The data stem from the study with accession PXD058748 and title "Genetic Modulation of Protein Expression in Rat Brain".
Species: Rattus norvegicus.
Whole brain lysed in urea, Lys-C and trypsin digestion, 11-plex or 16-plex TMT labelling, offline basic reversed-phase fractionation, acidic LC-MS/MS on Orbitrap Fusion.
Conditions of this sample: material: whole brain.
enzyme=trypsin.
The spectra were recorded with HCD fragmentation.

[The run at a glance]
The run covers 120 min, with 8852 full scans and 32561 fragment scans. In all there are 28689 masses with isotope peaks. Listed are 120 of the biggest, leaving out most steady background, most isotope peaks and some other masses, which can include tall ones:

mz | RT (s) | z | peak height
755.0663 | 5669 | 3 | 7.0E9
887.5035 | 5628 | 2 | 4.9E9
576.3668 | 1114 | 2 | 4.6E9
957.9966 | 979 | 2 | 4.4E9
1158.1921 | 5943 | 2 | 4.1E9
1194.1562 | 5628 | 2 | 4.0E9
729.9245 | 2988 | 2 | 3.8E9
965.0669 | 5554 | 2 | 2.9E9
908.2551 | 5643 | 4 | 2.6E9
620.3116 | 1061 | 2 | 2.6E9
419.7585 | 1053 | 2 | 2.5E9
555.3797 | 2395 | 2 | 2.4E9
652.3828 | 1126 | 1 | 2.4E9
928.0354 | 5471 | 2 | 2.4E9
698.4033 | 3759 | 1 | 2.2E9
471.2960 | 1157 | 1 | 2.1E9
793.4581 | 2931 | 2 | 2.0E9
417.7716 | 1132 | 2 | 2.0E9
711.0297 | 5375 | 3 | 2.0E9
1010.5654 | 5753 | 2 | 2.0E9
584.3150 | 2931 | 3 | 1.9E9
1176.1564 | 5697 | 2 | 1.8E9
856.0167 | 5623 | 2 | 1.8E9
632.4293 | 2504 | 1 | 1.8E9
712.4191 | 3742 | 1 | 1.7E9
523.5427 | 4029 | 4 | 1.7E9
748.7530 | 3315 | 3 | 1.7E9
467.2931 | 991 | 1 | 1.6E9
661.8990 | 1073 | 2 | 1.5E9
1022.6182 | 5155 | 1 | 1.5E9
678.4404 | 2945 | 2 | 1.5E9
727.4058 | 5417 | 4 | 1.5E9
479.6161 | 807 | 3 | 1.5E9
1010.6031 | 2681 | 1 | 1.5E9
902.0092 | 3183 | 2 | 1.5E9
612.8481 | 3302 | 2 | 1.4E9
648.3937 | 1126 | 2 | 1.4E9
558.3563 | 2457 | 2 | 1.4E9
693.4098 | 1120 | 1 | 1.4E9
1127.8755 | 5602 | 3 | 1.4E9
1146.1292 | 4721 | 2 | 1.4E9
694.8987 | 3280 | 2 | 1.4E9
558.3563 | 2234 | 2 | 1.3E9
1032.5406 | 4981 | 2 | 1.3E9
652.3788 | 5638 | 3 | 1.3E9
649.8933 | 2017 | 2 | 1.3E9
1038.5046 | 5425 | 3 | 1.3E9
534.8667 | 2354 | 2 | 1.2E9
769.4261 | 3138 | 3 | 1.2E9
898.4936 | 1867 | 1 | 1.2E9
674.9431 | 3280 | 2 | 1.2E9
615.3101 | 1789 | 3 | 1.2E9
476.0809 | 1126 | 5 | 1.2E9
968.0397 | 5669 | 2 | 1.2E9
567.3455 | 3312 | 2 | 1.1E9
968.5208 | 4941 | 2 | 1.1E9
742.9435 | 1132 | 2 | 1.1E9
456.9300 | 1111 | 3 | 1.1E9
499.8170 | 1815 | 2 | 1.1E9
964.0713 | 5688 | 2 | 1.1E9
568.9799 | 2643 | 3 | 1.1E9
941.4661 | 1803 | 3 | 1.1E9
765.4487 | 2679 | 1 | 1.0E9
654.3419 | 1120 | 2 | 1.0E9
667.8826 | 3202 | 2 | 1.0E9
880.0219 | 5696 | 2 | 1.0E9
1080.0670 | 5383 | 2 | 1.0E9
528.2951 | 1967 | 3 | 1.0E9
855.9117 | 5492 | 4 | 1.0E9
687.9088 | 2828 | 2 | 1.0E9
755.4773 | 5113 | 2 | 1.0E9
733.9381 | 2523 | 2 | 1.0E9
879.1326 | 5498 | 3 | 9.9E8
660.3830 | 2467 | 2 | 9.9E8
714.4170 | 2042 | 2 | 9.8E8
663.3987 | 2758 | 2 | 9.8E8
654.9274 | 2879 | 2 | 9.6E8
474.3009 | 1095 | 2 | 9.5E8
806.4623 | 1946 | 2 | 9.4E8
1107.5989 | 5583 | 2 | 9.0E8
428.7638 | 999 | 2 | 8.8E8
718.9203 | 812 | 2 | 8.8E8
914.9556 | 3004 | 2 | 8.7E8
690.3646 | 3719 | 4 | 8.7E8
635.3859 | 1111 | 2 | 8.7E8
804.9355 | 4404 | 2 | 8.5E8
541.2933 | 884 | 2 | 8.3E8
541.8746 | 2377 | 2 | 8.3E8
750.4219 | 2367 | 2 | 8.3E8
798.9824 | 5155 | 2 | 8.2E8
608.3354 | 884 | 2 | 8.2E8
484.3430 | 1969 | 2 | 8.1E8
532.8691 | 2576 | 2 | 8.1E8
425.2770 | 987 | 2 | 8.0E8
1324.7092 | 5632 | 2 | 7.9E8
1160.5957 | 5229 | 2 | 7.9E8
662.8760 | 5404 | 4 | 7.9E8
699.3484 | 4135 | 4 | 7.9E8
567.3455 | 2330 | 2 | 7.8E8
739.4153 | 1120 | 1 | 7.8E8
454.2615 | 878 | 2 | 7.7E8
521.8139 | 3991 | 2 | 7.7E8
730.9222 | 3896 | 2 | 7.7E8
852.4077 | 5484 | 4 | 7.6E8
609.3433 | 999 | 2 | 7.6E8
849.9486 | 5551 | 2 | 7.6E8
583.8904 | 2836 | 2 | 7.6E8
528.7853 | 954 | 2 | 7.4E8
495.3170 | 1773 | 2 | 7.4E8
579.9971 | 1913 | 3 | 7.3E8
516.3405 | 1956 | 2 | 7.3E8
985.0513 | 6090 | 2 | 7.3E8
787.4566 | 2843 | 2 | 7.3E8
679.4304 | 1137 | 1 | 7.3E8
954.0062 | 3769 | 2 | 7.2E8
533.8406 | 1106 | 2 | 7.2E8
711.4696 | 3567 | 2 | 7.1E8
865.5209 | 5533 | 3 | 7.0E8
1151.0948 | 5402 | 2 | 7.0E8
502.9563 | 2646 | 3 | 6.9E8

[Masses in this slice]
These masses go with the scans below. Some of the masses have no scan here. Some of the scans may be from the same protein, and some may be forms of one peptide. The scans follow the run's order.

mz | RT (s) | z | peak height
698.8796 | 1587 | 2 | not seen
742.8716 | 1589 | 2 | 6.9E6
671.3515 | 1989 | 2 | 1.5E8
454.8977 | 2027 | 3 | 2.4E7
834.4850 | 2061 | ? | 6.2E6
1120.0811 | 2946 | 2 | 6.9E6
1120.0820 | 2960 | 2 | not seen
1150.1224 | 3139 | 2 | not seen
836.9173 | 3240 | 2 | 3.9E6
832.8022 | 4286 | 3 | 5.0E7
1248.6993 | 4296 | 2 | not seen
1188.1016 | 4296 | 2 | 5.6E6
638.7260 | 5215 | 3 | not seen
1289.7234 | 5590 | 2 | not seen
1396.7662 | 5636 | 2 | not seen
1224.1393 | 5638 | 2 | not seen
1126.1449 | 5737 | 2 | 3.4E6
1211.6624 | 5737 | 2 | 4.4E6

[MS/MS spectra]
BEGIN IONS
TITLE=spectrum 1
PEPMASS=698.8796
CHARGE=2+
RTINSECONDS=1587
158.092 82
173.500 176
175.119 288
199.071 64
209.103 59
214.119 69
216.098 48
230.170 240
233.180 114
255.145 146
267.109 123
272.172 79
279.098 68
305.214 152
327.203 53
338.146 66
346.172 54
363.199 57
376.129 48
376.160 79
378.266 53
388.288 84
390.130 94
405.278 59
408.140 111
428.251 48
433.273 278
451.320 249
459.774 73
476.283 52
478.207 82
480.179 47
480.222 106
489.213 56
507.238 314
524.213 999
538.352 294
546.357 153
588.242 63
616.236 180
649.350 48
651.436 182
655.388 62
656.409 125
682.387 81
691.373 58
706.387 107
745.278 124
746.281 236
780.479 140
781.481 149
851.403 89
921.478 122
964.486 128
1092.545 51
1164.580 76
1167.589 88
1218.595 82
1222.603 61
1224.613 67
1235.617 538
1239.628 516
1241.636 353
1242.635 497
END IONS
Assignment: [+304.2071]-QIC[+57.0215]SQLSTR 0.99
Assigned peaks: 175.119 is y1, 433.273 is b1, 546.357 is b2, 305.214 is intact tag, 964.486 is y8, 921.478 is b5, 706.387 is b3, 851.403 is y7, 158.092 is y1-NH3, 405.278 is a1, 691.373 is y6, 363.199 is y3, 346.172 is y3-NH3, 476.283 is y4

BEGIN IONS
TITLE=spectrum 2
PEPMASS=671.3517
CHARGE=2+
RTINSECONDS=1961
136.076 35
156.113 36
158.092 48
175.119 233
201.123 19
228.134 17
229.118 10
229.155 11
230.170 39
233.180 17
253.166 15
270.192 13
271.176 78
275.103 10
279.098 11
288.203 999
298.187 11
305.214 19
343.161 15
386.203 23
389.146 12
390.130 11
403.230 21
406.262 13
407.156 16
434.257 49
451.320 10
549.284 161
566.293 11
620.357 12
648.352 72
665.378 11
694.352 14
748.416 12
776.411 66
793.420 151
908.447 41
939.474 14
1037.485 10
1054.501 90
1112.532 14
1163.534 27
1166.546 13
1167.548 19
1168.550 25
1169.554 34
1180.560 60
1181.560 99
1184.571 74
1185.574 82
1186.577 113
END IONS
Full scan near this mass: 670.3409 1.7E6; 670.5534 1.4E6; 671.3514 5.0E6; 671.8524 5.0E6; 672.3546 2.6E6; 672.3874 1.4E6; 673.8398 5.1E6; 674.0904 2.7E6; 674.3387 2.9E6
Assignment: [+304.2071]-EDVQYDLR 0.99
Assigned peaks: 288.203 is y2, 175.119 is y1, 549.284 is b2, 793.420 is y6, 1054.501 is b6, 271.176 is y2-NH3, 648.352 is b3, 776.411 is b4, 434.257 is b1, 158.092 is y1-NH3, 908.447 is y7, 136.076 is Y immonium, 386.203 is y3-NH3, 403.230 is y3, 305.214 is intact tag, 201.123 is internal DL-CO, 228.134 is internal VQ, 407.156 is internal QYD, 343.161 is internal DVQ, 939.474 is b5, 694.352 is y5, 270.192 is y2-H2O, 406.262 is a1, 620.357 is a3, 748.416 is a4, 566.293 is y4, 279.098 is internal YD, 229.118 is internal DL

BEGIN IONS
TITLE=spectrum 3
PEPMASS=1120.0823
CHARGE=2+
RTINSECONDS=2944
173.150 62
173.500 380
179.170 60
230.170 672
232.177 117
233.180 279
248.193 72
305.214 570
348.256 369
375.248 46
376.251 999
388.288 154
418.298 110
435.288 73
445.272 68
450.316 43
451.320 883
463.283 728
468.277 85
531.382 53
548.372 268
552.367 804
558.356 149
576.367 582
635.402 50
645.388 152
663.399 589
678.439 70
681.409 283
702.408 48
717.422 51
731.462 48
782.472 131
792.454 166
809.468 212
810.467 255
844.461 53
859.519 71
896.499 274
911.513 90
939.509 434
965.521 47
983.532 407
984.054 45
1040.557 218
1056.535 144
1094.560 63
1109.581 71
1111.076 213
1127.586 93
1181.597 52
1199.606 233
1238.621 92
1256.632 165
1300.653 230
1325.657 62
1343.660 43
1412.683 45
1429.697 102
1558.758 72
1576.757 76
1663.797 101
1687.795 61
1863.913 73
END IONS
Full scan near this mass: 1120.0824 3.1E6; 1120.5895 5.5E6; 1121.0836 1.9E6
Assignment: [+304.2071]-ASLSFETSESSQETK[+304.2071] 0.99
Assigned peaks: 376.251 is b1, 451.320 is y1, 552.367 is y2, 463.283 is b2, 663.399 is b4, 576.367 is b3, 305.214 is intact tag, 939.509 is b6, 983.532 is y6, 348.256 is a1, 681.409 is y3, 896.499 is y5, 548.372 is a3, 810.467 is b5, 1199.606 is y8, 1300.653 is y9, 1040.557 is b7, 1111.076 is parent-H2O^2, 809.468 is y4, 792.454 is b5-H2O, 1256.632 is b9, 645.388 is b4-H2O, 558.356 is b3-H2O, 782.472 is a5, 1429.697 is y10, 1663.797 is y12, 1127.586 is b8, 1238.621 is b9-H2O, 911.513 is a6, 1576.757 is y11, 1863.913 is y14, 435.288 is a2, 1558.758 is b12, 1109.581 is b8-H2O, 445.272 is b2-H2O, 1094.560 is y7-H2O, 1325.657 is b10-H2O, 1687.795 is b13, 1181.597 is y8-H2O, 635.402 is a4, 965.521 is y6-H2O, 1412.683 is b11-H2O, 1343.660 is b10

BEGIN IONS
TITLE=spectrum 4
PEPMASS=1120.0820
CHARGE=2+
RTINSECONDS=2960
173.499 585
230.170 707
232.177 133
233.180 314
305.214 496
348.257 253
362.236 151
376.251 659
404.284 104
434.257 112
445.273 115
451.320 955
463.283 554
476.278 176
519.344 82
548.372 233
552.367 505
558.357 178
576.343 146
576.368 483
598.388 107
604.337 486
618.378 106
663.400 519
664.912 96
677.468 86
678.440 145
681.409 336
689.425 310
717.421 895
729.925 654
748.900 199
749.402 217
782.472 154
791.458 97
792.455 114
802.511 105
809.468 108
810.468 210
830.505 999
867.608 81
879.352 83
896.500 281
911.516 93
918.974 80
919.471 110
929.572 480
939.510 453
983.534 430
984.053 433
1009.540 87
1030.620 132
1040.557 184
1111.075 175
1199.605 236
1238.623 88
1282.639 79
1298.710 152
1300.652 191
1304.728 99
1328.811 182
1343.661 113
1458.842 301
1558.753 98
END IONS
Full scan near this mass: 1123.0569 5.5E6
The same precursor as scan 3 and at about the same time. The peaks in common include scan 3's y1, y2, y3, y4, y5, y6, y8 and y9.
Assignment: [+304.2071]-ASLSFETSESSQETK[+304.2071] 0.99
Assigned peaks: 451.320 is y1, 376.251 is b1, 463.283 is b2, 663.400 is b4, 552.367 is y2, 305.214 is intact tag, 576.368 is b3, 939.510 is b6, 983.534 is y6, 681.409 is y3, 896.500 is y5, 348.257 is a1, 1199.605 is y8, 548.372 is a3, 810.468 is b5, 1300.652 is y9, 1040.557 is b7, 558.357 is b3-H2O, 1111.075 is parent-H2O^2, 782.472 is a5, 445.273 is b2-H2O, 792.455 is b5-H2O, 1343.661 is b10, 809.468 is y4, 1558.753 is b12, 791.458 is y4-H2O, 911.516 is a6, 1238.623 is b9-H2O, 1282.639 is y9-H2O

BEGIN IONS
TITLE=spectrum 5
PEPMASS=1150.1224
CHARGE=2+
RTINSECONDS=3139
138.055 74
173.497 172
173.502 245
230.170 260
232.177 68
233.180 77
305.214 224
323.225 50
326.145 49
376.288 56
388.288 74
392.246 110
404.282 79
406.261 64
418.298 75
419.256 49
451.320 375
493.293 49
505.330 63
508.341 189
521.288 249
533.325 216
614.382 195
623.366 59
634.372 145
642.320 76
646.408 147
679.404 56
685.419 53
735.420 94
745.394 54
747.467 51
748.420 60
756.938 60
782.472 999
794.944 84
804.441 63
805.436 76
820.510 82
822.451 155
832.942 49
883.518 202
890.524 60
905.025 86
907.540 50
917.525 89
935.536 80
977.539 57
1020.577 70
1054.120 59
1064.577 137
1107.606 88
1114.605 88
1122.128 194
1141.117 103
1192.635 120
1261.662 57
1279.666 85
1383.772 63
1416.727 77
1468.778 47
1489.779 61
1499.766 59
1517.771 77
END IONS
Assignment: [+304.2071]-SELTSIEQSHTPAYK[+304.2071] 0.99
Assigned peaks: 782.472 is y4, 451.320 is y1, 521.288 is b2, 305.214 is intact tag, 883.518 is y5, 614.382 is y2, 822.451 is b5, 634.372 is b3, 1064.577 is b7, 1192.635 is b8, 392.246 is b1, 1141.117 is parent-H2O^2, 735.420 is b4, 917.525 is b6-H2O, 1107.606 is y7, 1279.666 is b9, 935.536 is b6, 1416.727 is b10, 1517.771 is b11, 1020.577 is y6, 804.441 is b5-H2O, 1489.779 is a11, 1499.766 is b11-H2O, 1261.662 is b9-H2O, 685.419 is y3, 907.540 is a6, 326.145 is internal SHT, 493.293 is a2

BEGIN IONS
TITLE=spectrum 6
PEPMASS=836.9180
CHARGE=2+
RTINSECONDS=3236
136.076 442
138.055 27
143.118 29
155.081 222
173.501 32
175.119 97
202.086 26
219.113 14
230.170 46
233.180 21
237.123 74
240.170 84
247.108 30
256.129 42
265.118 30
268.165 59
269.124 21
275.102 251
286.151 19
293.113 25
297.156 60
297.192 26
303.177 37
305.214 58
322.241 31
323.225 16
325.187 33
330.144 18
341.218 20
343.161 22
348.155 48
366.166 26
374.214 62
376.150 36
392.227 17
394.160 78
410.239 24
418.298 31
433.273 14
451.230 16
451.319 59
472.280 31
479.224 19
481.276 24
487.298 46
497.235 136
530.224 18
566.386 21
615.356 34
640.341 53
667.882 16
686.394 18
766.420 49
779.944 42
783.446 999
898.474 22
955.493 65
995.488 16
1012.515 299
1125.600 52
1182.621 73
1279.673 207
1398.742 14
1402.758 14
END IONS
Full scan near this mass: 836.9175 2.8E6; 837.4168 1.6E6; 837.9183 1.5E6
Assignment: [+42.0106]-SYTPGIGGDPAQLAQR 0.99
Assigned peaks: 783.446 is y7, 136.076 is Y immonium, 1012.515 is y10, 275.102 is b2-H2O, 155.081 is internal PG, 1279.673 is y13, 497.235 is internal PGIGGD, 175.119 is y1, 394.160 is b3, 1182.621 is y12, 955.493 is y9, 374.214 is y3, 297.156 is internal PAQ, 268.165 is internal PGI, 640.341 is y13^2, 1125.600 is y11, 766.420 is y7-NH3, 487.298 is y4, 256.129 is internal TPG, 303.177 is y2, 376.150 is b3-H2O, 615.356 is y5, 325.187 is internal PGIG, 265.118 is a2, 366.166 is a3, 293.113 is b2, 410.239 is internal PAQL, 481.276 is internal PAQLA, 898.474 is y8, 343.161 is internal IGGD, 286.151 is y2-NH3, 530.224 is b5-H2O, 686.394 is y6, 995.488 is y10-NH3

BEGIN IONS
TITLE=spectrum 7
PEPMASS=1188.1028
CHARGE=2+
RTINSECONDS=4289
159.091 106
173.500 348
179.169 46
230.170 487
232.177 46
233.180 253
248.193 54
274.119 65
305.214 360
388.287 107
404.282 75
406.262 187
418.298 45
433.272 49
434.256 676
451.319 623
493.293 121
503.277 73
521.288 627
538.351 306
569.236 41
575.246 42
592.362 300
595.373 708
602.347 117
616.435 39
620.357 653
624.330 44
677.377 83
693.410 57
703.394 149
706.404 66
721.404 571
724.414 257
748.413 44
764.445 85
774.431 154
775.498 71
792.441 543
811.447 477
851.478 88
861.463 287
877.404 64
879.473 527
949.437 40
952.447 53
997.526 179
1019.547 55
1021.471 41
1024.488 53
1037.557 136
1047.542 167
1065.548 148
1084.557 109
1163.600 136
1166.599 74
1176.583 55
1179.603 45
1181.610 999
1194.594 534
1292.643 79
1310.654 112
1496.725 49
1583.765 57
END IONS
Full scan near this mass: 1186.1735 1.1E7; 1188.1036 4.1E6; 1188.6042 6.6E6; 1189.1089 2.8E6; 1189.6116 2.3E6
Assignment: [+304.2071]-ESVTASWEPSWSEGSK[+304.2071] 0.99
Assigned peaks: 1181.610 is y8, 595.373 is y3, 434.256 is b1, 620.357 is b3, 521.288 is b2, 451.319 is y1, 721.404 is b4, 792.441 is b5, 1194.594 is b8, 879.473 is b6, 811.447 is y5, 305.214 is intact tag, 538.351 is y2, 592.362 is a3, 861.463 is b6-H2O, 724.414 is y4, 406.262 is a1, 997.526 is y6, 1047.542 is b7-H2O, 774.431 is b5-H2O, 703.394 is b4-H2O, 1065.548 is b7, 1163.600 is y8-H2O, 1037.557 is a7, 493.293 is a2, 602.347 is b3-H2O, 1310.654 is y9, 1084.557 is y7, 159.091 is W immonium, 851.478 is a6, 764.445 is a5, 1292.643 is y9-H2O, 1166.599 is a8, 503.277 is b2-H2O, 706.404 is y4-H2O, 274.119 is internal SW, 693.410 is a4, 1583.765 is y11, 1176.583 is b8-H2O, 1496.725 is y10

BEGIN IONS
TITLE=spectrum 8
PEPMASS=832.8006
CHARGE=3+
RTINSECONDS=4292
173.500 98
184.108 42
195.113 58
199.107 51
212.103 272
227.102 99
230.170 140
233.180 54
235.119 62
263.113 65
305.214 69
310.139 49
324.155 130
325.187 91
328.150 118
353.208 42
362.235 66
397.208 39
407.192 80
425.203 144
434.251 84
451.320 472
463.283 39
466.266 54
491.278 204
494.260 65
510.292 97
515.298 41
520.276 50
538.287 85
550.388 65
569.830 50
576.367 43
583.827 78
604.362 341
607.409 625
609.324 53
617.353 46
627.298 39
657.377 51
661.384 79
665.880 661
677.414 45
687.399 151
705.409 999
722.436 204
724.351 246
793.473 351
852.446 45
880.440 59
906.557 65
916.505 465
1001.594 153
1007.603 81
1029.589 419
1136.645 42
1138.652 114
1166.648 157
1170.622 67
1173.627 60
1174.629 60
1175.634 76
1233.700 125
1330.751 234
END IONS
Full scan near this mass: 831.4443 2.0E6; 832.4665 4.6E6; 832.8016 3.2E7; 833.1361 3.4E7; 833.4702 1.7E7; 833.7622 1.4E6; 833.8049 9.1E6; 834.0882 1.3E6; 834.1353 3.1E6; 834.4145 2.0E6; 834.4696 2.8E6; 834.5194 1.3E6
Assignment: [+304.2071]-GELTPNLHPPETIADGVK[+304.2071] 0.99
Assigned peaks: 705.409 is b4, 665.880 is y10^2, 607.409 is y3, 451.320 is y1, 916.505 is b6, 1029.589 is b7, 793.473 is y5, 604.362 is b3, 212.103 is internal PN, 1330.751 is y10, 491.278 is b2, 722.436 is y4, 1166.648 is b8, 1001.594 is a7, 687.399 is b4-H2O, 425.203 is internal PPET, 324.155 is internal PPE, 1233.700 is y9, 328.150 is internal PET, 1138.652 is a8, 227.102 is internal PE, 325.187 is internal PNL, 538.287 is internal PPETI, 1007.603 is y7, 583.827 is b8^2, 305.214 is intact tag, 362.235 is b1, 906.557 is y6, 550.388 is y2, 235.119 is internal HP, 195.113 is internal PP, 609.324 is internal PPETIA, 199.107 is internal TP, 310.139 is internal PET-H2O, 617.353 is y9^2, 677.414 is a4, 576.367 is a3, 353.208 is y4-NH3^2, 1136.645 is y8, 184.108 is internal PN-CO, 463.283 is a2, 627.298 is internal PETIAD

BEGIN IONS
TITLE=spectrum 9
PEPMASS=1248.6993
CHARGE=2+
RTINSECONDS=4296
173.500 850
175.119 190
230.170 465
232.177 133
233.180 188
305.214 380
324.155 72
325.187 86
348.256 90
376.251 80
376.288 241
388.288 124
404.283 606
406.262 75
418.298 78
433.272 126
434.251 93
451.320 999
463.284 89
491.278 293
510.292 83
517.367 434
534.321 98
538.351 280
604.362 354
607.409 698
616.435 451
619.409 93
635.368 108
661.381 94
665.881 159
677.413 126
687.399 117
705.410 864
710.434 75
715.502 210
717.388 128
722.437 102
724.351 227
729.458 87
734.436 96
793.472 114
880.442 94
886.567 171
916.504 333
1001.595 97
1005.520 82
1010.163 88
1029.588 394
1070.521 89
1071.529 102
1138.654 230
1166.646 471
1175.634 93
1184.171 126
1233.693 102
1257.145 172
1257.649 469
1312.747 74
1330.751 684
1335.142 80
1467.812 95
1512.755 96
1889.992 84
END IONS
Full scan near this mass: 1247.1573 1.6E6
The same neutral mass as scan 8, at another charge and at about the same time. The peaks in common include scan 8's b8, y1, y3, y4, y5, y9, y10 and y10^2.
Assignment: [+304.2071]-GELTPNLHPPETIADGVK[+304.2071] 0.99
Assigned peaks: 451.320 is y1, 705.410 is b4, 607.409 is y3, 1330.751 is y10, 1166.646 is b8, 1029.588 is b7, 305.214 is intact tag, 604.362 is b3, 916.504 is b6, 491.278 is b2, 1138.654 is a8, 665.881 is y10^2, 677.413 is a4, 687.399 is b4-H2O, 793.472 is y5, 722.437 is y4, 1233.693 is y9, 1001.595 is a7, 1467.812 is y11, 463.284 is a2, 325.187 is internal PNL, 1889.992 is b15, 1312.747 is y10-H2O, 324.155 is internal PPE

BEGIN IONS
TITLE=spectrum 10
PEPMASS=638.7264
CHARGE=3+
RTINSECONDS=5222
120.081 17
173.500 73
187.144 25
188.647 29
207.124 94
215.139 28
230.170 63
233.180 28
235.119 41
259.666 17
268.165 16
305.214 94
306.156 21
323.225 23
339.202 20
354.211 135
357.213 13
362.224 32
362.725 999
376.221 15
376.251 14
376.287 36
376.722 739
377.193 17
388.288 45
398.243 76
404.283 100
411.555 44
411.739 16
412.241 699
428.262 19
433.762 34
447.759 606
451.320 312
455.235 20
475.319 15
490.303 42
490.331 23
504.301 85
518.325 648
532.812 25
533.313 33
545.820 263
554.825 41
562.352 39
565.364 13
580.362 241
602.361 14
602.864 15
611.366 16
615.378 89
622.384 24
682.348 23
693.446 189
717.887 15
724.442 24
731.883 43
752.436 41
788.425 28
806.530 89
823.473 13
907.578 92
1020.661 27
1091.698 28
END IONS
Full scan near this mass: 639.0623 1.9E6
Assignment: [+304.2071]-VNPHAALTLLEK[+304.2071] 0.99
Assigned peaks: 376.722 is b4^2, 412.241 is b5^2, 518.325 is b2, 447.759 is b6^2, 451.320 is y1, 545.820 is b8-H2O^2, 580.362 is y2, 693.446 is y3, 404.283 is b1, 305.214 is intact tag, 207.124 is internal PH-CO, 907.578 is y5, 615.378 is b3, 806.530 is y4, 504.301 is b7^2, 235.119 is internal PH, 752.436 is b4, 554.825 is b8^2, 562.352 is y2-H2O, 376.287 is a1, 1091.698 is y7, 215.139 is internal LT, 1020.661 is y6, 187.144 is internal LT-CO, 724.442 is a4, 490.331 is a2, 306.156 is internal PHA, 377.193 is internal PHAA, 611.366 is b9^2, 602.864 is b9-H2O^2 M+1, 602.361 is b9-H2O^2, 823.473 is b5, 357.213 is internal AALT

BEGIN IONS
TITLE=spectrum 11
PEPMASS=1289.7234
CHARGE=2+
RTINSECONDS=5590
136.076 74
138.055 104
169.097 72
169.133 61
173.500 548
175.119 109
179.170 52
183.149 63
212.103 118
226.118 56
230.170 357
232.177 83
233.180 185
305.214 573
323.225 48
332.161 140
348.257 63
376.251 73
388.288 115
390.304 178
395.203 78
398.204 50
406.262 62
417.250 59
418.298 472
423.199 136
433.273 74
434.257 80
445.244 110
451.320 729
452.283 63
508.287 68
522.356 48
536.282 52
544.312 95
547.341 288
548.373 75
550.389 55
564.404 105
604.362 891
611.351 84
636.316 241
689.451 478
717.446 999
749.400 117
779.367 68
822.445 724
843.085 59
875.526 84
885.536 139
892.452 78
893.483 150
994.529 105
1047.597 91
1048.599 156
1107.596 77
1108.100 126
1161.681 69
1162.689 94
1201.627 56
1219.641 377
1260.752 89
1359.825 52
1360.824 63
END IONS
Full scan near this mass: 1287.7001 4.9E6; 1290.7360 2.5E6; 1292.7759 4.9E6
Assignment: [+304.2071]-LEGIPAYIVVPQTAPNC[+57.0215]K[+304.2071] 0.90
Assigned peaks: 717.446 is b4, 604.362 is b3, 451.320 is y1, 822.445 is y4, 305.214 is intact tag, 689.451 is a4, 418.298 is b1, 1219.641 is y8, 547.341 is b2, 390.304 is a1, 1048.599 is b7, 893.483 is y5, 332.161 is internal PAY, 885.536 is b6, 212.103 is internal PN, 445.244 is internal IPAY, 994.529 is y6, 544.312 is internal PAYIV, 1162.689 is b8 M+1, 1260.752 is b9, 611.351 is y2, 136.076 is Y immonium, 169.097 is internal PA, 1161.681 is b8, 1360.824 is b10 M+1, 1201.627 is y8-H2O, 226.118 is internal PQ, 1359.825 is b10, 398.204 is internal PQTA

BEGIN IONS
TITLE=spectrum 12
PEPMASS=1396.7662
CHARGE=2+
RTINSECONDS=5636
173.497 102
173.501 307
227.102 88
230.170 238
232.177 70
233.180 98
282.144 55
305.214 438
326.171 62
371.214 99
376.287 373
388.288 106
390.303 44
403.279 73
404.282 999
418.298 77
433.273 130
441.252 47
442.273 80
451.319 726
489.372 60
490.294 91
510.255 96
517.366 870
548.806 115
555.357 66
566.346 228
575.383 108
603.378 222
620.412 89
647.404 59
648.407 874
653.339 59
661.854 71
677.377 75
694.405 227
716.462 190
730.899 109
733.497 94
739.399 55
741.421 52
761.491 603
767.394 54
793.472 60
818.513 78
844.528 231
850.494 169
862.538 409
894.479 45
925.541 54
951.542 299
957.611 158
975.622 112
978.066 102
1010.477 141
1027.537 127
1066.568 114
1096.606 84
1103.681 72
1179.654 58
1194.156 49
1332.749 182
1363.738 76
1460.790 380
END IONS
Assignment: [+304.2071]-VLMLTLQNDPPSLDTGVQDK[+304.2071] 0.99
Assigned peaks: 404.282 is b1, 648.407 is b3, 517.366 is b2, 451.319 is y1, 761.491 is b4, 305.214 is intact tag, 862.538 is b5, 1460.790 is y11, 376.287 is a1, 951.542 is y6, 844.528 is b5-H2O, 566.346 is y2, 694.405 is y3, 1332.749 is b9, 850.494 is y5, 957.611 is b6-H2O, 1066.568 is y7, 975.622 is b6, 730.899 is y11^2, 510.255 is internal PPSLD, 733.497 is a4, 620.412 is a3, 1363.738 is y10, 677.377 is y3-NH3, 1103.681 is b7, 793.472 is y4, 489.372 is a2, 1179.654 is y8, 282.144 is internal PPS

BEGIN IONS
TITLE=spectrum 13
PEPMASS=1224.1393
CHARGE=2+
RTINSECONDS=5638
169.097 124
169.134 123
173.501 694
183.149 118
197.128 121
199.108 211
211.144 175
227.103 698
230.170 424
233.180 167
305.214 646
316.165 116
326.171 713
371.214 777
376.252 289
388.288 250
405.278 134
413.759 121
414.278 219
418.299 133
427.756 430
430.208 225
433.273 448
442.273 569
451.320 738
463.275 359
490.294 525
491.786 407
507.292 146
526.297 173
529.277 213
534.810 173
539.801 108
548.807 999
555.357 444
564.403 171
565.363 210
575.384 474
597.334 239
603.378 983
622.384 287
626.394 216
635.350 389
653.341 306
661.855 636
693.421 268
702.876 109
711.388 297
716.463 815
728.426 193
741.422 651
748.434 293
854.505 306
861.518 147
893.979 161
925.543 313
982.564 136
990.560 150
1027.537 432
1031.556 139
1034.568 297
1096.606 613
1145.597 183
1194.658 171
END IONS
Assignment: [+304.2071]-AMQIIEMYEPDEELK[+304.2071] 0.90
Assigned peaks: 451.320 is y1, 305.214 is intact tag, 635.350 is b3, 1034.568 is y6, 748.434 is b4, 376.252 is b1, 1145.597 is y7-H2O, 564.403 is y2, 990.560 is b6, 861.518 is b5, 507.292 is b2

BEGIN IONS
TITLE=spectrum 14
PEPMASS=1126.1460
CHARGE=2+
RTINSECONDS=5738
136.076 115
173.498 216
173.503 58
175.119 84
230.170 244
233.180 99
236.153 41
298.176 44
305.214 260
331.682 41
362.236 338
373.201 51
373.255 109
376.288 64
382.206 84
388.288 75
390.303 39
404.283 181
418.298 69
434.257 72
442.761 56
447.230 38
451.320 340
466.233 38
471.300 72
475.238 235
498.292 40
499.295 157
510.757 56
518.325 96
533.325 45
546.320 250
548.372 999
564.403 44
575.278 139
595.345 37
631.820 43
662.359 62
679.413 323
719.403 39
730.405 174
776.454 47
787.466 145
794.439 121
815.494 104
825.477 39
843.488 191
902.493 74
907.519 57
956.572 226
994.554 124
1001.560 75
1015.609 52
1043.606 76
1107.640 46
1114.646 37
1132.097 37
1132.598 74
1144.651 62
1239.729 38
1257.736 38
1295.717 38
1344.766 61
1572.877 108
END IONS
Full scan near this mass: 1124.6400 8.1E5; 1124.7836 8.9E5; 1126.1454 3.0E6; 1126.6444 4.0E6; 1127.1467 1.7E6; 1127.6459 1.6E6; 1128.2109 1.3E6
Assignment: [+304.2071]-GPSPSLLSTISLDMPK[+304.2071] 0.99
Assigned peaks: 548.372 is y2, 451.320 is y1, 362.236 is b1, 679.413 is y3, 305.214 is intact tag, 546.320 is b3, 956.572 is b7, 843.488 is b6, 730.405 is b5, 994.554 is y6, 794.439 is y4, 1572.877 is b13, 815.494 is a6, 518.325 is a3, 1043.606 is b8, 1144.651 is b9, 1344.766 is b11, 907.519 is y5, 1015.609 is a8, 1107.640 is y7, 298.176 is internal PSL, 498.292 is internal PSLLS, 825.477 is b6-H2O, 1295.717 is y9, 1239.729 is b10-H2O, 1257.736 is b10, 595.345 is internal PSPSLL

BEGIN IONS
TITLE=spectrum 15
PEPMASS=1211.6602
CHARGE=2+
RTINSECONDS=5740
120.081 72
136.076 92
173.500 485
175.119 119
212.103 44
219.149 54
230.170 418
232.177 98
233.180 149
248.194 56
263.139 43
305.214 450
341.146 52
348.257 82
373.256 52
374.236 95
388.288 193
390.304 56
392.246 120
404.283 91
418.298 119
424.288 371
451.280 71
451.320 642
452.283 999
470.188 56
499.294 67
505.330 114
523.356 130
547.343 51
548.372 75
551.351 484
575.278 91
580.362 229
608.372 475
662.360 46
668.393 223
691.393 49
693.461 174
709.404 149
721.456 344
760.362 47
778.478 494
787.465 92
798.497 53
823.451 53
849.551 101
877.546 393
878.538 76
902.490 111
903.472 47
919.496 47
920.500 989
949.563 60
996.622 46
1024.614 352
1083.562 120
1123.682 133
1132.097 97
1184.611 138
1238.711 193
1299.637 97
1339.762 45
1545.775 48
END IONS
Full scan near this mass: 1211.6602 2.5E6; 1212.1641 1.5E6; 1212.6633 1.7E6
Assignment: [+304.2071]-FVGLGVFVDTYPNEEK[+304.2071] 0.99
Assigned peaks: 452.283 is b1, 920.500 is y5, 451.320 is y1, 778.478 is b5, 551.351 is b2, 608.372 is b3, 305.214 is intact tag, 877.546 is b6, 424.288 is a1, 1024.614 is b7, 721.456 is b4, 580.362 is y2, 1238.711 is b9, 693.461 is a4, 709.404 is y3, 1184.611 is y7, 1123.682 is b8, 523.356 is a2, 1083.562 is y6, 902.490 is y5-H2O, 849.551 is a6, 1299.637 is y8, 136.076 is Y immonium, 120.081 is F immonium, 470.188 is internal PNEE, 823.451 is y4, 341.146 is internal PNE, 691.393 is y3-H2O, 1545.775 is y10, 903.472 is y5-NH3, 996.622 is a7, 1339.762 is b10, 212.103 is internal PN

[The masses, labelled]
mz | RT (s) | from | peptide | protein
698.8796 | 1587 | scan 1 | [+304.2071]-QIC[+57.0215]SQLSTR | Rabgap1l
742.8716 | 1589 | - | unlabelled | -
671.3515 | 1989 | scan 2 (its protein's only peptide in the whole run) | [+304.2071]-EDVQYDLR | Pip5k1c (rests on one peptide)
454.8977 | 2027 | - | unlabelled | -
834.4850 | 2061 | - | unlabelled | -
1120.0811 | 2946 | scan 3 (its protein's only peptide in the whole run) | [+304.2071]-ASLSFETSESSQETK[+304.2071] | Ip6k1 (rests on one peptide)
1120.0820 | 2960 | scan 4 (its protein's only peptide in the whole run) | [+304.2071]-ASLSFETSESSQETK[+304.2071] | Ip6k1 (rests on one peptide)
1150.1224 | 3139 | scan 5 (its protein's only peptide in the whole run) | [+304.2071]-SELTSIEQSHTPAYK[+304.2071] | Btbd8 (rests on one peptide)
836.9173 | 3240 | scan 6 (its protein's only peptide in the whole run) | [+42.0106]-SYTPGIGGDPAQLAQR | Stx7 (rests on one peptide)
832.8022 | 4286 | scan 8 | [+304.2071]-GELTPNLHPPETIADGVK[+304.2071] | Srr
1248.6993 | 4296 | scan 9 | [+304.2071]-GELTPNLHPPETIADGVK[+304.2071] | Srr
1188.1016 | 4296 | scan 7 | [+304.2071]-ESVTASWEPSWSEGSK[+304.2071] | Lmo7
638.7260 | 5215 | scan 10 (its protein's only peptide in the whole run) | [+304.2071]-VNPHAALTLLEK[+304.2071] | Exoc6 (rests on one peptide)
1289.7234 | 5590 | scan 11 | [+304.2071]-LEGIPAYIVVPQTAPNC[+57.0215]K[+304.2071] | Srr
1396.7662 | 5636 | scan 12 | [+304.2071]-VLMLTLQNDPPSLDTGVQDK[+304.2071] | Oxsr1
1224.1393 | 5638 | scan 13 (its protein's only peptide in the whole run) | [+304.2071]-AMQIIEMYEPDEELK[+304.2071] | Plcb4 (rests on one peptide)
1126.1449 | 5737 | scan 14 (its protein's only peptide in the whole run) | [+304.2071]-GPSPSLLSTISLDMPK[+304.2071] | Mast3 (rests on one peptide)
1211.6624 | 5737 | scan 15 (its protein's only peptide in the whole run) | [+304.2071]-FVGLGVFVDTYPNEEK[+304.2071] | Lman2l (rests on one peptide)

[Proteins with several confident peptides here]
- Scans 8, 9 and 11: 2 peptides of Serine racemase (Srr, Q76EQ0). These scans cover residues 97-114 and 224-241 of its 333 residues.